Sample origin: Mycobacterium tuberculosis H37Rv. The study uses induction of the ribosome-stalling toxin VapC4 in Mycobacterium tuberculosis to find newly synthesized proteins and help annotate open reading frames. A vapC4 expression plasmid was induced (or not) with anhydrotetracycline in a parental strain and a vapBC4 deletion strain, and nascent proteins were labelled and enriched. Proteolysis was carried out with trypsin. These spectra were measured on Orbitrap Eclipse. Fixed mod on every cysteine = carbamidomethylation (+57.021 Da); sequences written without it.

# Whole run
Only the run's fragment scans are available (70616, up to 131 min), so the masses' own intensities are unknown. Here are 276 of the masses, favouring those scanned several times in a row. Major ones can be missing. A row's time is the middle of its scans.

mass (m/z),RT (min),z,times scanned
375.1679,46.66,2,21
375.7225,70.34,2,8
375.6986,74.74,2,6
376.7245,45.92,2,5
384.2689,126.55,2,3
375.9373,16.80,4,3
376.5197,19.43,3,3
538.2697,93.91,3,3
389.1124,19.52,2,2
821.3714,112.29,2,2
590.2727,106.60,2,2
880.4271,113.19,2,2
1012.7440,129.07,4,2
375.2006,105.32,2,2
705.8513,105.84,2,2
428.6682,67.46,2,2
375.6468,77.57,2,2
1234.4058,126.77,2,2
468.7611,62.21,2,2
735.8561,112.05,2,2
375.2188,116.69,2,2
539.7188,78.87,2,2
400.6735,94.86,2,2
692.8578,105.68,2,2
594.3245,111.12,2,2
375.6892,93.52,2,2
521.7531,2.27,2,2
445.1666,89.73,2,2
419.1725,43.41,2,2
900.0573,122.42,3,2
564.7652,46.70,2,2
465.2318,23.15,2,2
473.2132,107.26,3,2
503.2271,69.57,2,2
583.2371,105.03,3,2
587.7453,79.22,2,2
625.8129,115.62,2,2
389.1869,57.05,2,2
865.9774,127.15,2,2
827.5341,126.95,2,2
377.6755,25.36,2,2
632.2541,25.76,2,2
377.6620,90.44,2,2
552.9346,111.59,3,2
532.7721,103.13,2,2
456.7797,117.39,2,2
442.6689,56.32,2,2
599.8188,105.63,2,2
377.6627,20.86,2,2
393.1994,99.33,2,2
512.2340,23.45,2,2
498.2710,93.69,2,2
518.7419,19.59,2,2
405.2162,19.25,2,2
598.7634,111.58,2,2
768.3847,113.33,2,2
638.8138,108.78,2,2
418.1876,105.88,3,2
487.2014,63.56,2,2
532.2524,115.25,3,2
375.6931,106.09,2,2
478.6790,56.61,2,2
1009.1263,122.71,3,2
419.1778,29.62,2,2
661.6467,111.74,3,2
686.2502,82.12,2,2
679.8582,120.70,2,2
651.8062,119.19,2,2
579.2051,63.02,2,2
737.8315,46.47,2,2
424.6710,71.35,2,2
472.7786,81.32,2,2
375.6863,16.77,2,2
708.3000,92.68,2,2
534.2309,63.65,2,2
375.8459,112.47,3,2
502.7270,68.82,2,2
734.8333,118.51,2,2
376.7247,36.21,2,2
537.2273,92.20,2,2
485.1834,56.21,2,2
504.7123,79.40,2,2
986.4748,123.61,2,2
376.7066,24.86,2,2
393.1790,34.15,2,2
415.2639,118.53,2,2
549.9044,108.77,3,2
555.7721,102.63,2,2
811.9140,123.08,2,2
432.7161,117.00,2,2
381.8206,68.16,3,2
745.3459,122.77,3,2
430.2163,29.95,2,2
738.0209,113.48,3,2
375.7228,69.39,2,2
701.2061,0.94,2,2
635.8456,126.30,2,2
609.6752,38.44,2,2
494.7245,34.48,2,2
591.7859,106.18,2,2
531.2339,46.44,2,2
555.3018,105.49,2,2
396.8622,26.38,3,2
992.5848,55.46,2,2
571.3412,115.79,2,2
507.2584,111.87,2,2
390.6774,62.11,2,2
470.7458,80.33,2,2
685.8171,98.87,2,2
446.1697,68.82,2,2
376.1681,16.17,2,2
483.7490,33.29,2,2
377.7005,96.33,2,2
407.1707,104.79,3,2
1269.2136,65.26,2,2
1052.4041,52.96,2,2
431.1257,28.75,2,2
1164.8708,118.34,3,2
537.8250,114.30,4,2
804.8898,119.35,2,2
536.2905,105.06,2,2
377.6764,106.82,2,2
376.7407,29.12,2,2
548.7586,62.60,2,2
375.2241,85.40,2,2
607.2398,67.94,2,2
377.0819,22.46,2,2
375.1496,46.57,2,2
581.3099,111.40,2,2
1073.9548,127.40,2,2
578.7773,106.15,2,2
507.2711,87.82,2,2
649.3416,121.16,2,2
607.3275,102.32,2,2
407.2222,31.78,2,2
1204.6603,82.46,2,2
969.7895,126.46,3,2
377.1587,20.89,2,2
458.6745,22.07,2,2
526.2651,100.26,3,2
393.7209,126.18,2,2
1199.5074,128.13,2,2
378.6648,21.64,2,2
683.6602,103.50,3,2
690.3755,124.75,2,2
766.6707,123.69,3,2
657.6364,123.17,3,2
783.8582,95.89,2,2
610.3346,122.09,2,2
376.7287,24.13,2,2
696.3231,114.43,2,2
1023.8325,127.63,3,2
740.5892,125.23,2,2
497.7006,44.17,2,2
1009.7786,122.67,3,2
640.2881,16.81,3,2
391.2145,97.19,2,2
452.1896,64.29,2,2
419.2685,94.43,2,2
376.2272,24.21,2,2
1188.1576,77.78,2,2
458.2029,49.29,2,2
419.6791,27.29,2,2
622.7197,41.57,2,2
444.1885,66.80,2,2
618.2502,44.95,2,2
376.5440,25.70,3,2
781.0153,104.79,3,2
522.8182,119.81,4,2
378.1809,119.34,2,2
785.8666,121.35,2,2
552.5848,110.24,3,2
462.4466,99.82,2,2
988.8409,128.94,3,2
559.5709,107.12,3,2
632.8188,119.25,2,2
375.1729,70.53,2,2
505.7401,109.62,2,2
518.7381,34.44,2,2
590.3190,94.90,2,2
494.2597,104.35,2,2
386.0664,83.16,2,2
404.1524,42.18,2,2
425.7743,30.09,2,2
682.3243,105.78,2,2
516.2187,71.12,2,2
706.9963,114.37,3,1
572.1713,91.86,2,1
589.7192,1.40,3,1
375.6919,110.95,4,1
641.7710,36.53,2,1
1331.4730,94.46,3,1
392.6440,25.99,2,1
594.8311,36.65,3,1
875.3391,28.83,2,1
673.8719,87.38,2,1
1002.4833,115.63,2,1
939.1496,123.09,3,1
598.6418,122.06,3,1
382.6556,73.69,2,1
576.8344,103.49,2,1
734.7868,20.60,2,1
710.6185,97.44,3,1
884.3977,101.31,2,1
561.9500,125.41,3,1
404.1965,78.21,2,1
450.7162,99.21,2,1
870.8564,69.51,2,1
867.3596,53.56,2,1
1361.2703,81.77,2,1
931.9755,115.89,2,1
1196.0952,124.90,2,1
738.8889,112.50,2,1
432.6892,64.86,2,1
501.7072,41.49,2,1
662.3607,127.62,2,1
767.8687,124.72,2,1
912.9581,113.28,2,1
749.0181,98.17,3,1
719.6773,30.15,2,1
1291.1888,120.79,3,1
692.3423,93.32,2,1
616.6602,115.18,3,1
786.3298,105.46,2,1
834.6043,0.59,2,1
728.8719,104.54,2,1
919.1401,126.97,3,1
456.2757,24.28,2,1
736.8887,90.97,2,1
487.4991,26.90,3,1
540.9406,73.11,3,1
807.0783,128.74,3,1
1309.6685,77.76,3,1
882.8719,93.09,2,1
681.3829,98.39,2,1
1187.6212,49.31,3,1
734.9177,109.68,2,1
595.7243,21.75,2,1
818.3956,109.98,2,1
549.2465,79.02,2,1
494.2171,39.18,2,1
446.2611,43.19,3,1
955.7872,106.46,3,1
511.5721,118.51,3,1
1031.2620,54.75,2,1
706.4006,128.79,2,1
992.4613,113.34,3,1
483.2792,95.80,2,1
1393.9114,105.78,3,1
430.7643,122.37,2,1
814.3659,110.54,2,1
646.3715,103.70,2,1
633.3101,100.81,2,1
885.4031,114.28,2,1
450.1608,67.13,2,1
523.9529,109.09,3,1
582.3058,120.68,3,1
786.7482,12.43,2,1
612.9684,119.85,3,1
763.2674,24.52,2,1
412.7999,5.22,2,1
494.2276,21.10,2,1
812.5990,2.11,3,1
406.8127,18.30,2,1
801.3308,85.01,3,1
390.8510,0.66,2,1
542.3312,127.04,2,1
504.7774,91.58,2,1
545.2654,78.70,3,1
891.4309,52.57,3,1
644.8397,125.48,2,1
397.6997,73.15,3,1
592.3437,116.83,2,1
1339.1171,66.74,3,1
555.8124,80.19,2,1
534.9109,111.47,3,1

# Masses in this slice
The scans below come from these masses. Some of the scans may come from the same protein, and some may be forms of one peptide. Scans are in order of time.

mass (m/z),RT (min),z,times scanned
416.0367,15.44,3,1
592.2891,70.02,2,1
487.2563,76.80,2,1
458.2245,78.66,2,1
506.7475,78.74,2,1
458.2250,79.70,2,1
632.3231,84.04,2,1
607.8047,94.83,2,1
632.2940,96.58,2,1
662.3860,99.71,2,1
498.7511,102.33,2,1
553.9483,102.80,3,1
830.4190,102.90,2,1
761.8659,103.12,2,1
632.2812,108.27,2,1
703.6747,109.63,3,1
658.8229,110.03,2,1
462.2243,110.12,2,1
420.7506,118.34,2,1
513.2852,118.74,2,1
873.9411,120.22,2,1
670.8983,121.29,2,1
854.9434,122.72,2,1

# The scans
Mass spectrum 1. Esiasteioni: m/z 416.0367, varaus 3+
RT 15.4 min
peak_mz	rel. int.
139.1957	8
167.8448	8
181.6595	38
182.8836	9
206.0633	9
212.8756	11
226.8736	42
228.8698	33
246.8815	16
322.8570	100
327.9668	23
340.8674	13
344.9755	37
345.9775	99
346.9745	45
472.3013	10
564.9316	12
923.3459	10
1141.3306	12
Proposed peptides: no reliable match

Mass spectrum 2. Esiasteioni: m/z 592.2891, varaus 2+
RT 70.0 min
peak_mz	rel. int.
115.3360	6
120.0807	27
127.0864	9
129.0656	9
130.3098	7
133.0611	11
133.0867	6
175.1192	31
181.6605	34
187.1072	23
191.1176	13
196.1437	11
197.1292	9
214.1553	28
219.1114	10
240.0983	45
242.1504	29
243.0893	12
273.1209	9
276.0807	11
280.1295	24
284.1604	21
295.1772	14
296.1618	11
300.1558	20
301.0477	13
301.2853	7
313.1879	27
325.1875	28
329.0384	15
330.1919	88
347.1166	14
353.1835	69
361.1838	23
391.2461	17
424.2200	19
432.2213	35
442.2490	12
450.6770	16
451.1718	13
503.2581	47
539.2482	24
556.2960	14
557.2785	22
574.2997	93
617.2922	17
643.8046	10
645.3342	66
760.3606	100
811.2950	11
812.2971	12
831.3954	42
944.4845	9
Proposed peptides:
* [-17.0265]-QQLADAAAAADR	high
Fragment ions:
- y1, 175.1192
- internal QL-CO, 214.1553
- b2, 240.0983
- internal QL, 242.1504
- y2-NH3, 273.1209
- internal LAD, 300.1558
- internal QLA, 313.1879
- a3, 325.1875
- b3, 353.1835
- y3, 361.1838
- b4, 424.2200
- y4, 432.2213
- y5, 503.2581
- b5, 539.2482
- y6, 574.2997
- y7, 645.3342
- y8, 760.3606
- y9, 831.3954
- y10, 944.4845

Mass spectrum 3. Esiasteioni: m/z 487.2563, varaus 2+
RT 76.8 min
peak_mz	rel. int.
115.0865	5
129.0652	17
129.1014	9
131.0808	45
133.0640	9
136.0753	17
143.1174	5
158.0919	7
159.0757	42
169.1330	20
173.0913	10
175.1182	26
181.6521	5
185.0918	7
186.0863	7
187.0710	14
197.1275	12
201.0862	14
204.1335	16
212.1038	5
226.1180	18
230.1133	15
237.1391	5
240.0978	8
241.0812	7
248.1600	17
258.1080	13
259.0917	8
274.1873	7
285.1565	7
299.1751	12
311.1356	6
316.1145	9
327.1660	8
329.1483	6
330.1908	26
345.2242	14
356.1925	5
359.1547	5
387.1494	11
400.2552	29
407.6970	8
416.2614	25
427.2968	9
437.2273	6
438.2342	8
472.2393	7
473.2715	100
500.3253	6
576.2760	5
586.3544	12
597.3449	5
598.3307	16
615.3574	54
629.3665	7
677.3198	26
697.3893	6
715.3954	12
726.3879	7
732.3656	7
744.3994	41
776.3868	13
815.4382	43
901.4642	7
Proposed peptides:
* SAAEQAAAVR	high
Fragment ions:
- a2, 131.0808
- y1-NH3, 158.0919
- b2, 159.0757
- y1, 175.1182
- b3-H2O, 212.1038
- b3, 230.1133
- y2, 274.1873
- y3, 345.2242
- b4, 359.1547
- y4, 416.2614
- y6-NH3, 598.3307
- y6, 615.3574
- y7-H2O, 726.3879
- y7, 744.3994
- y8, 815.4382

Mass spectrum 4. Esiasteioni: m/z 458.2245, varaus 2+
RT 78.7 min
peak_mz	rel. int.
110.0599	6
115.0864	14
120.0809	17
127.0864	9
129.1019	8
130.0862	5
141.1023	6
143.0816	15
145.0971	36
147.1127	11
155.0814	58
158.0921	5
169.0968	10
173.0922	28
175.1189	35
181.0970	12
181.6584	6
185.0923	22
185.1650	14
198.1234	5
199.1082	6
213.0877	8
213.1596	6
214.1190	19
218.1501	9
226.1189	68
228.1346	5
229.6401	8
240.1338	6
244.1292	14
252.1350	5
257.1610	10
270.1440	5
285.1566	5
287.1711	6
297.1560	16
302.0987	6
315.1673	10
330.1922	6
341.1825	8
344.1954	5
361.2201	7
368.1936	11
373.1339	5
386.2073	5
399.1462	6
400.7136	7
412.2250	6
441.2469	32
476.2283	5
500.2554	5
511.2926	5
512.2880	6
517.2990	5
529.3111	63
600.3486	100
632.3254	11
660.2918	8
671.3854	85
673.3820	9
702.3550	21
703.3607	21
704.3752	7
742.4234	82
Proposed peptides:
* DPADDALAK	fairly high
Fragment ions:
- y1-H2O, 129.1019
- y1-NH3, 130.0862
- y1, 147.1127
- a2, 185.0923
- b2, 213.0877
- y2, 218.1501
- b4, 399.1462
- y8^2, 400.7136
- y5, 517.2990
- y6, 632.3254
- y7, 703.3607

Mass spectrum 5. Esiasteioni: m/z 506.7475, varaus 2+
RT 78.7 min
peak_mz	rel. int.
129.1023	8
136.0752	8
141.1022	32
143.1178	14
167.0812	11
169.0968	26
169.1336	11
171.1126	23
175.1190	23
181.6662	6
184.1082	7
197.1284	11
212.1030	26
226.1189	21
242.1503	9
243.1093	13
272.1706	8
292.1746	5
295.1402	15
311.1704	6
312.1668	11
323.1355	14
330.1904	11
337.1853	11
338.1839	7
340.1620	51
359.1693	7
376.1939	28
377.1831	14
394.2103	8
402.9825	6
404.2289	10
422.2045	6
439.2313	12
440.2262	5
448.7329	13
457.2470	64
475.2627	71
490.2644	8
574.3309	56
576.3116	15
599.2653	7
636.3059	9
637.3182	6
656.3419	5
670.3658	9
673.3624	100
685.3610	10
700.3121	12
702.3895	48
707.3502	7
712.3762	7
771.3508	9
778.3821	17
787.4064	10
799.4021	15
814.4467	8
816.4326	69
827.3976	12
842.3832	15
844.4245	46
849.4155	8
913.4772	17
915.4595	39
Proposed peptides:
* VAAATYM[+15.9949]GGR	fairly high
Fragment ions:
- imm(Y), 136.0752
- a2, 143.1178
- b2, 171.1126
- y1, 175.1190
- b3, 242.1503
- y5, 599.2653
- y6, 700.3121
- y7-CH4SO, 707.3502
- y7, 771.3508
- y8-CH4SO, 778.3821
- y8, 842.3832
Apparently also in the isolation window: VPNQVVSNR [z=2] - b2 197.1284, b3 311.1704, y3 376.1939, b4 439.2313, y4 475.2627, y5 574.3309, y6 702.3895, y7 816.4326

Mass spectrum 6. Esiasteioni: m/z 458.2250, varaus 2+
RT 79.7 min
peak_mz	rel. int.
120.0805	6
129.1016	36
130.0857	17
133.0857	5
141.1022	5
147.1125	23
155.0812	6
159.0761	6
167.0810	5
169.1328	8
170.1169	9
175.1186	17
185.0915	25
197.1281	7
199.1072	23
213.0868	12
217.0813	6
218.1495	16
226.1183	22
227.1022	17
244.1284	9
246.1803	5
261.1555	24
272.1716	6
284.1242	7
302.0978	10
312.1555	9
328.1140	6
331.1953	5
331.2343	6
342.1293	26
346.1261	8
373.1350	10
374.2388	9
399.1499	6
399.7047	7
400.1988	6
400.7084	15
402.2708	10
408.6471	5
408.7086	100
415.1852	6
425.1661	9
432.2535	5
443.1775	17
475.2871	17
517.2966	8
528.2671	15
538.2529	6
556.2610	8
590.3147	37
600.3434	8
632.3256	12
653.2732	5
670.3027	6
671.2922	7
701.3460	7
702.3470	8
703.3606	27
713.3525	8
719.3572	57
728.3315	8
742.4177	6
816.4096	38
Same precursor as scan 4. Recurring here: that scan's b2, b4, y1, y2, y5, y6, y7 and y8^2.
Proposed peptides:
* DPADDALAK	high
Fragment ions:
- y1-H2O, 129.1016
- y1-NH3, 130.0857
- y1, 147.1125
- a2, 185.0915
- b2, 213.0868
- y2, 218.1495
- b3, 284.1242
- internal ADD, 302.0978
- y3, 331.2343
- internal ADDA, 373.1350
- b4, 399.1499
- y8^2, 400.7084
- y4, 402.2708
- y5, 517.2966
- y6, 632.3256
- y7, 703.3606

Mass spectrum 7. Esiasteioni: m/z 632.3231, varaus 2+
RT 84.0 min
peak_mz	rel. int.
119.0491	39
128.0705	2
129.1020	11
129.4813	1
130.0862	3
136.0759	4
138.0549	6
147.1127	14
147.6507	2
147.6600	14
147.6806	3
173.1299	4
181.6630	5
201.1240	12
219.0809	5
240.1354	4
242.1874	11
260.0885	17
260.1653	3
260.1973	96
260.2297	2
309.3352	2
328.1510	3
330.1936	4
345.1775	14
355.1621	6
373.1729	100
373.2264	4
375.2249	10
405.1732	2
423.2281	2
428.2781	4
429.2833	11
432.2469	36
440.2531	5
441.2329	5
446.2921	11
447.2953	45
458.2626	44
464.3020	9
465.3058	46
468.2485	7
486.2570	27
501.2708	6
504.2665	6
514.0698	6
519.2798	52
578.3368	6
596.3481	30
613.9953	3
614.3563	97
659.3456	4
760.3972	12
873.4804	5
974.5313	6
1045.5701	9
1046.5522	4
Proposed peptides:
* AM[+15.9949]ATLTSAQTPR	fairly high
Fragment ions:
- b2, 219.0809
- y3, 373.2264
- b5-CH4SO, 440.2531
- y6, 659.3456
- y7, 760.3972
- y8, 873.4804
- y9, 974.5313
- y10, 1045.5701

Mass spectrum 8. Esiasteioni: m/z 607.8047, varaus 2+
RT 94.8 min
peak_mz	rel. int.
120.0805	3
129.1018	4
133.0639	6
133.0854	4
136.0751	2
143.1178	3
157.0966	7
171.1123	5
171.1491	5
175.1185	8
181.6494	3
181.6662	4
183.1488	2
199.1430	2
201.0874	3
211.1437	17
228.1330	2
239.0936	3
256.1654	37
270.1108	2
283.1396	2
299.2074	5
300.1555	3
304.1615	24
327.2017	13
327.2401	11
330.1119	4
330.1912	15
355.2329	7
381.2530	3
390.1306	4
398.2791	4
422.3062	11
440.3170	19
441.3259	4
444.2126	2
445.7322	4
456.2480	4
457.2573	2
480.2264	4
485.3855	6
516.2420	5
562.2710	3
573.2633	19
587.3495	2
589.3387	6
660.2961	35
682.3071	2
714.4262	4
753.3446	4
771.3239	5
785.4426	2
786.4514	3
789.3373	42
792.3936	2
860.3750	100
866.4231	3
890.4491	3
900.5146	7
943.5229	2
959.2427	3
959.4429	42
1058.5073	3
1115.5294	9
Proposed peptides:
* VGVVAESGPDER	high
Fragment ions:
- a2, 129.1018
- internal VA-CO, 143.1178
- b2, 157.0966
- internal VA, 171.1123
- internal VV-CO, 171.1491
- y1, 175.1185
- internal VV, 199.1430
- internal AE, 201.0874
- b3, 256.1654
- internal GPD, 270.1108
- internal VAE, 300.1555
- y2, 304.1615
- internal GVVA, 327.2017
- a4, 327.2401
- b4, 355.2329
- y9^2, 480.2264
- y4, 516.2420
- y5, 573.2633
- y6, 660.2961
- y7-H2O, 771.3239
- y7, 789.3373
- y8, 860.3750
- y9, 959.4429
- y10, 1058.5073
- y11, 1115.5294

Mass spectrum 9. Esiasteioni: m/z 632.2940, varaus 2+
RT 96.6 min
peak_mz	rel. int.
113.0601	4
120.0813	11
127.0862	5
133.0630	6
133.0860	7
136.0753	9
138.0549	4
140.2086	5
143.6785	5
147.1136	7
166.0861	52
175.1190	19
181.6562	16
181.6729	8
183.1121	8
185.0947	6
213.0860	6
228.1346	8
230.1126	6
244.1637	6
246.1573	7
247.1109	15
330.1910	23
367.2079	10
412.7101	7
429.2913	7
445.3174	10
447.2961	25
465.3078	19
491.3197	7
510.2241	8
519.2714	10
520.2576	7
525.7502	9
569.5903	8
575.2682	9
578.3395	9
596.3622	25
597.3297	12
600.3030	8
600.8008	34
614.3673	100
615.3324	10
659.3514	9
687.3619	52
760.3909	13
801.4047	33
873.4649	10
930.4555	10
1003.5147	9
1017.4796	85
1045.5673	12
Proposed peptides:
* VM[+15.9949]SENPACIAR	high
Fragment ions:
- y1, 175.1190
- b2-CH4SO, 183.1121
- y2, 246.1573
- b2, 247.1109
- y4, 519.2714
- y6, 687.3619
- y7, 801.4047
- y8, 930.4555
- y9, 1017.4796

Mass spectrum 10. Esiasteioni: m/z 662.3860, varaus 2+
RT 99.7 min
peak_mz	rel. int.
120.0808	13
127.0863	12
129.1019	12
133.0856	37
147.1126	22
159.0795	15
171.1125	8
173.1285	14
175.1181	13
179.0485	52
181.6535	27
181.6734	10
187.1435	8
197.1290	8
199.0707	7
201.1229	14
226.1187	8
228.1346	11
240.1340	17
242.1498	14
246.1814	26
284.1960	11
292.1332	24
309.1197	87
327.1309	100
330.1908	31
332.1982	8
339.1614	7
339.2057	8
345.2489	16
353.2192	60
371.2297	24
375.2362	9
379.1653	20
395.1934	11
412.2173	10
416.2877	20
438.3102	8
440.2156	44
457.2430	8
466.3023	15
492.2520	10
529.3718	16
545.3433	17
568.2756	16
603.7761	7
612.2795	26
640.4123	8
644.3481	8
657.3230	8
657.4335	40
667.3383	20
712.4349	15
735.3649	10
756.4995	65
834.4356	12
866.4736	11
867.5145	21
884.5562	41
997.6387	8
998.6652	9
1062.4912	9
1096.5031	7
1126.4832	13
Proposed peptides:
* [-17.0265]-QSQLQVQIAVVK	high
Fragment ions:
- y1-H2O, 129.1019
- y1, 147.1126
- internal AV, 171.1125
- b2, 199.0707
- internal QV, 228.1346
- internal QL, 242.1498
- y2, 246.1814
- internal IAV, 284.1960
- b3-H2O, 309.1197
- b3, 327.1309
- y3, 345.2489
- a4, 412.2173
- y4, 416.2877
- b4, 440.2156
- internal SQLQ, 457.2430
- y5, 529.3718
- b5, 568.2756
- y6-NH3, 640.4123
- y6, 657.4335
- b6, 667.3383
- y7, 756.4995
- y8, 884.5562
- y9, 997.6387

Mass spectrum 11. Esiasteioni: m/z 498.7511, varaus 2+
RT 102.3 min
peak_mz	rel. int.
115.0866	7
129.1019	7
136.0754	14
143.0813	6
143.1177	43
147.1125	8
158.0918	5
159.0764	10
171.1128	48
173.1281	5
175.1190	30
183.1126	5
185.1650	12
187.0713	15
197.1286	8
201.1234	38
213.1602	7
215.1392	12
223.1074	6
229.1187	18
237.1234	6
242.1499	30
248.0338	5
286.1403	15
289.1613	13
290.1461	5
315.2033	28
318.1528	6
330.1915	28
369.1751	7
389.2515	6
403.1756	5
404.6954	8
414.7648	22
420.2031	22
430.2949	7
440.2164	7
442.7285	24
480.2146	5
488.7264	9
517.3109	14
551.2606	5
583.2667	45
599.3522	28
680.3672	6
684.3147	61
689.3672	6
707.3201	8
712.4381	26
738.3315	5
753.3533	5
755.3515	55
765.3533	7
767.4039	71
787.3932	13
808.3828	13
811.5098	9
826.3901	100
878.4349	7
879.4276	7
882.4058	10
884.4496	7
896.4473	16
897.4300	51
Against scan 5, this peptide measures about 15.99 Da lighter. The peaks in common include scan 5's b2, b3 and y1. Shifted by that mass: that scan's y5 to 583.2667, y6 to 684.3147, y7 to 755.3515, y8 to 826.3901.
Proposed peptides:
* VAAATYMGGR	high
Fragment ions:
- internal AA-CO, 115.0866
- imm(Y), 136.0754
- internal AA, 143.0813
- a2, 143.1177
- y1-NH3, 158.0918
- b2, 171.1128
- y1, 175.1190
- b3, 242.1499
- y3, 289.1613
- y7-H2O^2, 369.1751
- y4-NH3, 403.1756
- y8-H2O^2, 404.6954
- y4, 420.2031
- y9-H2O^2, 440.2164
- y5, 583.2667
- y6, 684.3147
- y7-NH3, 738.3315
- y7, 755.3515
- b8, 765.3533
- y8-H2O, 808.3828
- y8, 826.3901
- y9, 897.4300

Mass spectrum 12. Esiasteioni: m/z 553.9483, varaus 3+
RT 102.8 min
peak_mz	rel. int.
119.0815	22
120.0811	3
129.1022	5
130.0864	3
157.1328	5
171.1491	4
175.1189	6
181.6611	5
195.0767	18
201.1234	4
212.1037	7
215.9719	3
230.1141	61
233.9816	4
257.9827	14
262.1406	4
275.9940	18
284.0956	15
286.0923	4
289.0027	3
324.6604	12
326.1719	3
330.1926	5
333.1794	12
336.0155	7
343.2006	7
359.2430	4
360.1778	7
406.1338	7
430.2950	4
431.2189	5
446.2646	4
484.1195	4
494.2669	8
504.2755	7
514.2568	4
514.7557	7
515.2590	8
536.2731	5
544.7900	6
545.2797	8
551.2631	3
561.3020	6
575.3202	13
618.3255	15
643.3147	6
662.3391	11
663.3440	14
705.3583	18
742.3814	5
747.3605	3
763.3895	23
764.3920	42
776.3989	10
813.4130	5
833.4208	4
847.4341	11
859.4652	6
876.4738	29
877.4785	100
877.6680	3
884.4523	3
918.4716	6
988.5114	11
Proposed peptides:
* AGASVEQVAAASGSDIAR	fairly high
Fragment ions:
- y1, 175.1189
- y3, 359.2430
- b6, 515.2590
- y5, 561.3020
- y6, 618.3255
- b7, 643.3147
- y7, 705.3583
- b8, 742.3814
- y8, 776.3989
- b9, 813.4130
- y9, 847.4341
- b10, 884.4523
- y10, 918.4716
Apparently also in the isolation window: TQLTSEIADK [z=2] - b2 230.1141, y2 262.1406, y3 333.1794, b3 343.2006, y4 446.2646, y6 662.3391, y7 763.3895, y8 876.4738

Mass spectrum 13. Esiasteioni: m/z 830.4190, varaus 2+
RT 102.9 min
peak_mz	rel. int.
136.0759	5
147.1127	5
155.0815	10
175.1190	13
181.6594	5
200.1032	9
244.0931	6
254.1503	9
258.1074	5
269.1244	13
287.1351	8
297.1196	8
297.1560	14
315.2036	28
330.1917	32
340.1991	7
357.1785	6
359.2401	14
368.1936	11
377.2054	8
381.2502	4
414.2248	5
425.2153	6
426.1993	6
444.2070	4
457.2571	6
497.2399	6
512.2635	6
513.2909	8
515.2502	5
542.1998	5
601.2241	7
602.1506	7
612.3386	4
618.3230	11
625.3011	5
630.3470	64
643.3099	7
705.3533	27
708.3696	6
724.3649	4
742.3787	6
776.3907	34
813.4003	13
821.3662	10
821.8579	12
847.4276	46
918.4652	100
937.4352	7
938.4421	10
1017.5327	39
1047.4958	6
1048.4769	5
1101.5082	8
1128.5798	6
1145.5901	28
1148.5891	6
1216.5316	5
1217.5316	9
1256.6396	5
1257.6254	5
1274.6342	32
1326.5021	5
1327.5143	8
Same neutral mass as scan 12, in a different charge state and at about the same time. Shared peaks include scan 12's b8, y1, y3, y6, y7, y8, y9 and y10.
Proposed peptides:
* AGASVEQVAAASGSDIAR	high
Fragment ions:
- y1, 175.1190
- b3, 200.1032
- internal EQ, 258.1074
- b4-H2O, 269.1244
- b4, 287.1351
- internal VEQ, 357.1785
- y3, 359.2401
- b5-H2O, 368.1936
- internal SVEQ, 444.2070
- b6-H2O, 497.2399
- b6, 515.2502
- y6, 618.3230
- b7-H2O, 625.3011
- b7, 643.3099
- y7, 705.3533
- b8-H2O, 724.3649
- b8, 742.3787
- y8, 776.3907
- y9, 847.4276
- y10, 918.4652
- y11, 1017.5327
- y12, 1145.5901
- y13, 1274.6342

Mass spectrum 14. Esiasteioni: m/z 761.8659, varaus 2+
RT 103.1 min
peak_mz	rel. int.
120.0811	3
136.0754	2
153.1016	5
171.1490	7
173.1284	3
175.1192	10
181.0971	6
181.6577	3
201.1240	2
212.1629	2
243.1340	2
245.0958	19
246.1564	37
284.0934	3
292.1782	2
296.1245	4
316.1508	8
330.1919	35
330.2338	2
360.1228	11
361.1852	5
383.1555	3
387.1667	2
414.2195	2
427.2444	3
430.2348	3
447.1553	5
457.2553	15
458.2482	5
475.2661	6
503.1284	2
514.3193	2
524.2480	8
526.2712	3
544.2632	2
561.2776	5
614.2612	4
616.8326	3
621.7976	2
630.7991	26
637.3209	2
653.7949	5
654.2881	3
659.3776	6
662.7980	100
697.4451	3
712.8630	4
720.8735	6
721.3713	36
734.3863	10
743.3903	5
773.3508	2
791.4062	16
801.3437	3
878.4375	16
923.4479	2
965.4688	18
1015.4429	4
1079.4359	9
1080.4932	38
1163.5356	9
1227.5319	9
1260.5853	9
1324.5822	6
Proposed peptides:
* VVPM[+15.9949]DSSGPIYDAR	high
Fragment ions:
- imm(Y), 136.0754
- a2, 171.1490
- y1, 175.1192
- internal PM[+15.9949], 245.0958
- y2, 246.1564
- internal PM[+15.9949]D, 360.1228
- y3, 361.1852
- internal PM[+15.9949]DS, 447.1553
- y4, 524.2480
- y11^2, 614.2612
- y12-CH4SO^2, 630.7991
- y12-H2O^2, 653.7949
- y12-NH3^2, 654.2881
- y12^2, 662.7980
- y6, 734.3863
- y7, 791.4062
- y8, 878.4375
- y9, 965.4688
- y10, 1080.4932
- y11-CH4SO, 1163.5356
- y11, 1227.5319
- y12-CH4SO, 1260.5853
- y12, 1324.5822

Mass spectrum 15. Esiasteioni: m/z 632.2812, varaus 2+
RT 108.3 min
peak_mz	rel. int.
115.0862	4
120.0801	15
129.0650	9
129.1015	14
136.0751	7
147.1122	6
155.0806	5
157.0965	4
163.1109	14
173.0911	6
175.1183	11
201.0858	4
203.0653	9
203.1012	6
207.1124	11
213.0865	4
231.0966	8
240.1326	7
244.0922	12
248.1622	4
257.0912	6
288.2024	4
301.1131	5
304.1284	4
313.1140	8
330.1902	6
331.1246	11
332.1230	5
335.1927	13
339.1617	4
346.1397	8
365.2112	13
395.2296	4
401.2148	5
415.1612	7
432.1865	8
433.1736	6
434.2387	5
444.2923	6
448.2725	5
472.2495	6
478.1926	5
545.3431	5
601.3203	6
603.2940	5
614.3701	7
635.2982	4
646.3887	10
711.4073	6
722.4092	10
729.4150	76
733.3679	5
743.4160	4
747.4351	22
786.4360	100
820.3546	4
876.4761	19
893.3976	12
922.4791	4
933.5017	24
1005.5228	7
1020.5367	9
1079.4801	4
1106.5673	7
Proposed peptides: no reliable match
Some peaks fit a peptide that may have been co-isolated: GADSFGPPSISTK [z=2] - b2 129.0650, y1 147.1122, b3 244.0922, y2 248.1622, b4 331.1246, y3 335.1927, b5 478.1926, y7 729.4150, y8 786.4360, y9 933.5017, y10 1020.5367

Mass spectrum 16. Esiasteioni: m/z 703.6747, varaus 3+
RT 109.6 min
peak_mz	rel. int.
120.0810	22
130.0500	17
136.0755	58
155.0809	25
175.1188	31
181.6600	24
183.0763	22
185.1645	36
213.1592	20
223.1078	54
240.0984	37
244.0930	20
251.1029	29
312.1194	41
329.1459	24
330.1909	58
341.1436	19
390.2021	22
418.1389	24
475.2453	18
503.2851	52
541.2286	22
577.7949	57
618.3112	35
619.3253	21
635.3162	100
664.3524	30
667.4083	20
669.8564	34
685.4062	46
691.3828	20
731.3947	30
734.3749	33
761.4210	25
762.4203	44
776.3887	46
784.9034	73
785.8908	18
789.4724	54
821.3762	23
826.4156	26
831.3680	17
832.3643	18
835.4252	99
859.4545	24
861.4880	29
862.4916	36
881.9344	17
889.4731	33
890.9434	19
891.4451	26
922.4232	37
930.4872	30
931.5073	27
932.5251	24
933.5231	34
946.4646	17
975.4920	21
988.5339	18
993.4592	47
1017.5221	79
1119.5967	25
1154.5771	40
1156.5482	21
Proposed peptides:
* [-17.0265]-QAEQTTEALHSAQLDLNEK	high
Fragment ions:
- a2, 155.0809
- b2, 183.0763
- b3, 312.1194
- internal AEQ, 329.1459
- y3, 390.2021
- y4, 503.2851
- b5, 541.2286
- y10^2, 577.7949
- y5, 618.3112
- y12^2, 669.8564
- y6, 731.3947
- y13^2, 734.3749
- y14-NH3^2, 776.3887
- y14^2, 784.9034
- y15-H2O^2, 826.4156
- y15^2, 835.4252
- y7, 859.4545
- y16-NH3^2, 890.9434
- y16-NH3^2+i, 891.4451
- y8, 930.4872
- y9, 1017.5221
- y10, 1154.5771
Apparently also in the isolation window: SYYATADPDTFR [z=2] - y1 175.1188, b2 251.1029, y5 635.3162, y7 821.3762, y8 922.4232, y9 993.4592

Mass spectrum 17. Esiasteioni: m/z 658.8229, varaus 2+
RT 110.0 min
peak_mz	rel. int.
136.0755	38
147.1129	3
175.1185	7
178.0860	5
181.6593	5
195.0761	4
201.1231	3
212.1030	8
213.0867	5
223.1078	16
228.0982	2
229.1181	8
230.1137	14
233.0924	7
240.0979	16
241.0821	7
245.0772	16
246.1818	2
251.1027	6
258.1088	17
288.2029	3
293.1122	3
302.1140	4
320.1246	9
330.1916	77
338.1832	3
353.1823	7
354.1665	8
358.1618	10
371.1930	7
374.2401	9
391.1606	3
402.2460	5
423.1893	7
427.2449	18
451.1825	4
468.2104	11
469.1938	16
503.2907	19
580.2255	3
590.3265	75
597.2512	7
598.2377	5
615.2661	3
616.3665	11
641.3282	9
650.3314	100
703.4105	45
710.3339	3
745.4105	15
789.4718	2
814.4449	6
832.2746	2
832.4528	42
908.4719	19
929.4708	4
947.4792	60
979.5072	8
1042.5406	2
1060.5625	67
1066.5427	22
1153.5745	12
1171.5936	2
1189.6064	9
Proposed peptides:
* YSSAYELEGAVK	high
Fragment ions:
- imm(Y), 136.0755
- y1, 147.1129
- a2, 223.1078
- b2-H2O, 233.0924
- y2, 246.1818
- b2, 251.1027
- b3-H2O, 320.1246
- y4, 374.2401
- b4-H2O, 391.1606
- internal SAYE, 451.1825
- y6, 616.3665
- y7, 745.4105
- y8, 908.4719
- y9, 979.5072
- y10, 1066.5427
- y11, 1153.5745
Apparently also in the isolation window: QELDEISTNIR [z=2] - y1 175.1185, b2 258.1088, y2 288.2029, b3 371.1930, y3 402.2460, y4 503.2907, y5 590.3265, b5 615.2661, y6 703.4105, y7 832.4528, y8 947.4792, y9 1060.5625, y10 1189.6064

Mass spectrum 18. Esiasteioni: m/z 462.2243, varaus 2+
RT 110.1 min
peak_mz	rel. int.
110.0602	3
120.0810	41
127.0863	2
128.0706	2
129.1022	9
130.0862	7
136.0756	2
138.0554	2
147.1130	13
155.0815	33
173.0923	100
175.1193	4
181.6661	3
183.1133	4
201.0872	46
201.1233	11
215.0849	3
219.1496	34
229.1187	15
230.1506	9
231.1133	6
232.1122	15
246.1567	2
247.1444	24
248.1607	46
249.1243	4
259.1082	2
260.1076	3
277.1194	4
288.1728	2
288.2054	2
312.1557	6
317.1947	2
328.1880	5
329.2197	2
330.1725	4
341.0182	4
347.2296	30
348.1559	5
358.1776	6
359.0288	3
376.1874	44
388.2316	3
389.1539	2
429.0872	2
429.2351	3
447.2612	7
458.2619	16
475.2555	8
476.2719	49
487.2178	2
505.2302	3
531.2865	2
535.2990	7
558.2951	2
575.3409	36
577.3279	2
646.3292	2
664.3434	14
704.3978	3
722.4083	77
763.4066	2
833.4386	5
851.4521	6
Proposed peptides:
* CVEFAAAR	fairly high
Fragment ions:
- imm(F), 120.0810
- y1, 175.1193
- a2, 232.1122
- y2, 246.1567
- b2, 260.1076
- y3, 317.1947
- y4, 388.2316
- b3, 389.1539
- y5, 535.2990
- y6-H2O, 646.3292
- y6, 664.3434
- y7, 763.4066

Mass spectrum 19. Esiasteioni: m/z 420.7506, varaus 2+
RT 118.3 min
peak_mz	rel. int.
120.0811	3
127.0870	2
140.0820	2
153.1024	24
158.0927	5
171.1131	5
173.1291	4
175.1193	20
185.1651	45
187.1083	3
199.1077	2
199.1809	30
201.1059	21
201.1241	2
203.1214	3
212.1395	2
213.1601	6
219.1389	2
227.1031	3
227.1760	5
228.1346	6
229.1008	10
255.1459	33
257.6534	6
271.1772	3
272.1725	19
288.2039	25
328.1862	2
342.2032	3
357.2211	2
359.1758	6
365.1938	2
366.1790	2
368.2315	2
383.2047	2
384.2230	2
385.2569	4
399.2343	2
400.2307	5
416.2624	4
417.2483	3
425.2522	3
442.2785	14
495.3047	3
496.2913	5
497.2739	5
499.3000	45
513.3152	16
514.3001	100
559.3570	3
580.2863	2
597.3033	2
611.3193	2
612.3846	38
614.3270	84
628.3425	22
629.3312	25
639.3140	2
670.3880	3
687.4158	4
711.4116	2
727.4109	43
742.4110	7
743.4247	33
Proposed peptides:
* ILDVQPR	high
Fragment ions:
- y1-NH3, 158.0927
- y1, 175.1193
- a2, 199.1809
- b2, 227.1760
- y2-NH3, 255.1459
- y2, 272.1725
- b3, 342.2032
- y3-NH3, 383.2047
- y3, 400.2307
- y4, 499.3000
- y5-NH3, 597.3033
- y5, 614.3270
- y6, 727.4109
Apparently also in the isolation window: VIDPELR [z=2] - b2 213.1601, y2 288.2039, b3 328.1862, y3 417.2483, y4 514.3001, y5 629.3312, y6 742.4110

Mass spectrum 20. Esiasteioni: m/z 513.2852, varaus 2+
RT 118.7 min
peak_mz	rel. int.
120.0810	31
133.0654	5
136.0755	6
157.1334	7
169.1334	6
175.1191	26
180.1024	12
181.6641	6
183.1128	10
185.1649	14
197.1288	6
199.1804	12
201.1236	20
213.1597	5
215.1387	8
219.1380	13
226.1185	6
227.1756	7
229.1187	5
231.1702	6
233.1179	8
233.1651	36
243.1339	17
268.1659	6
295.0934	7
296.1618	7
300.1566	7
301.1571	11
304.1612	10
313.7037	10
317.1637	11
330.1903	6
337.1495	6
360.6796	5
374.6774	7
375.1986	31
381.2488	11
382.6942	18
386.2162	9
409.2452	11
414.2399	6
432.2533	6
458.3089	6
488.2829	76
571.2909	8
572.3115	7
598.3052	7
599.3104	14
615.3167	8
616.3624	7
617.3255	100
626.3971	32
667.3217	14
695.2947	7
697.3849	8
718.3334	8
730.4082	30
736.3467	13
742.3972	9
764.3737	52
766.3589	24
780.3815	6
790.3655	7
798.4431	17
Proposed peptides:
* [-17.0265]-QALLELAER	high
Fragment ions:
- y1, 175.1191
- a3, 268.1659
- b3, 296.1618
- y2, 304.1612
- y3, 375.1986
- a4, 381.2488
- b4, 409.2452
- y4, 488.2829
- y5-H2O, 599.3104
- y5, 617.3255
- y6, 730.4082

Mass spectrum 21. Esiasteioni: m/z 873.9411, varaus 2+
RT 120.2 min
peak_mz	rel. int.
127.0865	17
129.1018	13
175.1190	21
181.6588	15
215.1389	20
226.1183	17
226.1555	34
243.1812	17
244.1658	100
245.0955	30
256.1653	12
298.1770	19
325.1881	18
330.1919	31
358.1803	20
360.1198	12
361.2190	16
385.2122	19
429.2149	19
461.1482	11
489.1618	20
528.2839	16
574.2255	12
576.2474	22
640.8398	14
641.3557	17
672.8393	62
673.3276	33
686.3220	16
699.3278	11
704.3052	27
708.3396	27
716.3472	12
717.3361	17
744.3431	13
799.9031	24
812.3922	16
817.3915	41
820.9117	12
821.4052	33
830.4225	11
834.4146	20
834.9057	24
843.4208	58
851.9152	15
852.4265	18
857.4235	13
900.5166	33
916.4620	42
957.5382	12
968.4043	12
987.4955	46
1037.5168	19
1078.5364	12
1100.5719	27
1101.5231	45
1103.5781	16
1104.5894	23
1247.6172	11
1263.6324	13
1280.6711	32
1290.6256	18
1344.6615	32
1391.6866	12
Proposed peptides:
* LTTSPM[+15.9949]LAVLQCGDPK	high
Fragment ions:
- y1-H2O, 129.1018
- b2, 215.1389
- y2-H2O, 226.1555
- y2, 244.1658
- b3-H2O, 298.1770
- internal PM[+15.9949]L, 358.1803
- b4-H2O, 385.2122
- internal PM[+15.9949]LA, 429.2149
- internal QCGD, 461.1482
- internal PM[+15.9949]LAV, 528.2839
- y5, 576.2474
- y12-CH4SO^2, 640.8398
- y12^2, 672.8393
- y6, 704.3052
- y13^2, 716.3472
- y7, 817.3915
- y8, 916.4620
- y9, 987.4955
- y10, 1100.5719
- y11, 1247.6172
- y12-CH4SO, 1280.6711
- y12, 1344.6615

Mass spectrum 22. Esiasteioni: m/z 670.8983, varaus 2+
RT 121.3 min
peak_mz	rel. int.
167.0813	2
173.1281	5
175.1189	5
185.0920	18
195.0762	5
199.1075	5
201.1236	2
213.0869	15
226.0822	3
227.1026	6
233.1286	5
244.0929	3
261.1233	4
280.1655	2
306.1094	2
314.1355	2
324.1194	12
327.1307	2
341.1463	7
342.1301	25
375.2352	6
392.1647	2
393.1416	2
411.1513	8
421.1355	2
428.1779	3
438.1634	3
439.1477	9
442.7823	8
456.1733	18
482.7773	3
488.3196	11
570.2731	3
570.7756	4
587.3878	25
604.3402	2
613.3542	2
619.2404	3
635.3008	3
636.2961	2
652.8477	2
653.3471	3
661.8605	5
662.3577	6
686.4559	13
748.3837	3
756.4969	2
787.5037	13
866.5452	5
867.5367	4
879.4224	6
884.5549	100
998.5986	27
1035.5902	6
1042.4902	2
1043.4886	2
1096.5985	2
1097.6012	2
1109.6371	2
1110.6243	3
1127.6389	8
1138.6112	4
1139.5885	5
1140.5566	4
Proposed peptides:
* QSQLQVQIAVVK	low
Fragment ions:
- b3-NH3, 327.1307
- y8^2, 442.7823
- y7, 756.4969
- y8-NH3, 867.5367
- y8, 884.5549
Apparently also in the isolation window: DPENPTVVLTVR [z=2] - y1 175.1189, b2 213.0869, b3 342.1301, y3 375.2352, b4 456.1733, y4 488.3196, y5 587.3878, y6 686.4559, y7 787.5037, y9 998.5986, y10 1127.6389

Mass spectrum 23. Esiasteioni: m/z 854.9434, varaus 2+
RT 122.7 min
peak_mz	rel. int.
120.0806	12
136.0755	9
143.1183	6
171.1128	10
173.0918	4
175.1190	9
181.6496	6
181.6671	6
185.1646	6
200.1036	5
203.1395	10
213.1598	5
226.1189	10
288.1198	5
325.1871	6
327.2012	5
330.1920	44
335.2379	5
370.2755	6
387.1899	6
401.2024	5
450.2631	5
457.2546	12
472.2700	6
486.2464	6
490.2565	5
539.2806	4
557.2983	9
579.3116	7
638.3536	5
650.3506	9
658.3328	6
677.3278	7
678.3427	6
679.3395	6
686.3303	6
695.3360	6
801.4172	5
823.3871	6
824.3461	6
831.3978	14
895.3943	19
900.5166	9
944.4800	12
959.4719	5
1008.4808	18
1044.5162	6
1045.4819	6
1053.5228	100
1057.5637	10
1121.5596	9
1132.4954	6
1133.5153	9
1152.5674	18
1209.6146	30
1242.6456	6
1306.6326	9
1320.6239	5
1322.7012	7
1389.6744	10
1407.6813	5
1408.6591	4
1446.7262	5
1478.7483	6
Proposed peptides:
* VATDLGVPFTEPASVLA with a sodium ion in place of a proton (+21.982 Da) (unlocalised)	fairly high
Fragment ions:
- imm(F), 120.0806
- a2, 143.1183
- b2, 171.1128
- y2, 203.1395
- internal ATD, 288.1198
- b4, 387.1899
- internal ATDL, 401.2024
- b6-H2O, 539.2806
- b6, 557.2983
- b7-H2O, 638.3536
- y10, 1053.5228
- b11, 1152.5674
- y12, 1209.6146
- y13, 1322.7012
- b14-H2O, 1389.6744
- b14, 1407.6813

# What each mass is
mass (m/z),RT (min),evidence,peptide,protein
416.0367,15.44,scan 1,no label,-
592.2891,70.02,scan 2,[-17.0265]-QQLADAAAAADR,atpFH
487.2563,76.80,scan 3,SAAEQAAAVR,Rv2190c
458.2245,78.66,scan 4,DPADDALAK,Rv2190c
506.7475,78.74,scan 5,VAAATYM[+15.9949]GGR,Rv2190c
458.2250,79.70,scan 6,DPADDALAK,Rv2190c
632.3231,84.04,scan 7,AM[+15.9949]ATLTSAQTPR,Conserved protein (O53836)
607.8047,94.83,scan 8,VGVVAESGPDER,pntAa
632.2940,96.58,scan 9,VM[+15.9949]SENPACIAR,pyrC
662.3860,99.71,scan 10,[-17.0265]-QSQLQVQIAVVK,Rv2190c
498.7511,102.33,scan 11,VAAATYMGGR,Rv2190c
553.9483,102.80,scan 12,AGASVEQVAAASGSDIAR,Rv0883c
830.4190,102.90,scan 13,AGASVEQVAAASGSDIAR,Rv0883c
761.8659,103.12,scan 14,VVPM[+15.9949]DSSGPIYDAR,Rv2190c
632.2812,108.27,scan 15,no label,-
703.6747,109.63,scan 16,[-17.0265]-QAEQTTEALHSAQLDLNEK,Rv2190c
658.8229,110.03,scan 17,YSSAYELEGAVK,ald
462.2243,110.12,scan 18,CVEFAAAR,pyrC
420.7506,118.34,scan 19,ILDVQPR,atpFH
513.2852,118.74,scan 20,[-17.0265]-QALLELAER,atpFH
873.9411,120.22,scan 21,LTTSPM[+15.9949]LAVLQCGDPK,ppiB
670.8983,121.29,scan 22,QSQLQVQIAVVK (uncertain),"Rv2190c, if the peptide is right"
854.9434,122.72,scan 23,"VATDLGVPFTEPASVLA plus a sodium ion in place of a proton (+21.982 Da), site not determined",ald

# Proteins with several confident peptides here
- Scans 2, 19 and 20: 3 peptides of ATP synthase subunit b-delta (atpFH, P9WPV3). These scans cover residues 39-50, 277-285 and 302-308 of its 446 residues.
- Scans 3, 4, 5, 6, 10, 11, 14 and 16: 6 peptides of Probable endopeptidase Rv2190c (Rv2190c, P9WHU3). These scans cover residues 38-46, 53-71, 106-115, 175-184, 191-202 and 370-383 of its 385 residues. Scan 22 may belong here too.
- Scans 9 and 18: 2 peptides of Dihydroorotase (pyrC, P9WHL3). These scans cover residues 314-321 and 352-362 of its 430 residues.
- Scans 17 and 23: 2 peptides of Alanine dehydrogenase (ald, P9WQB1). These scans cover residues 219-230 and 355-371 of its 371 residues.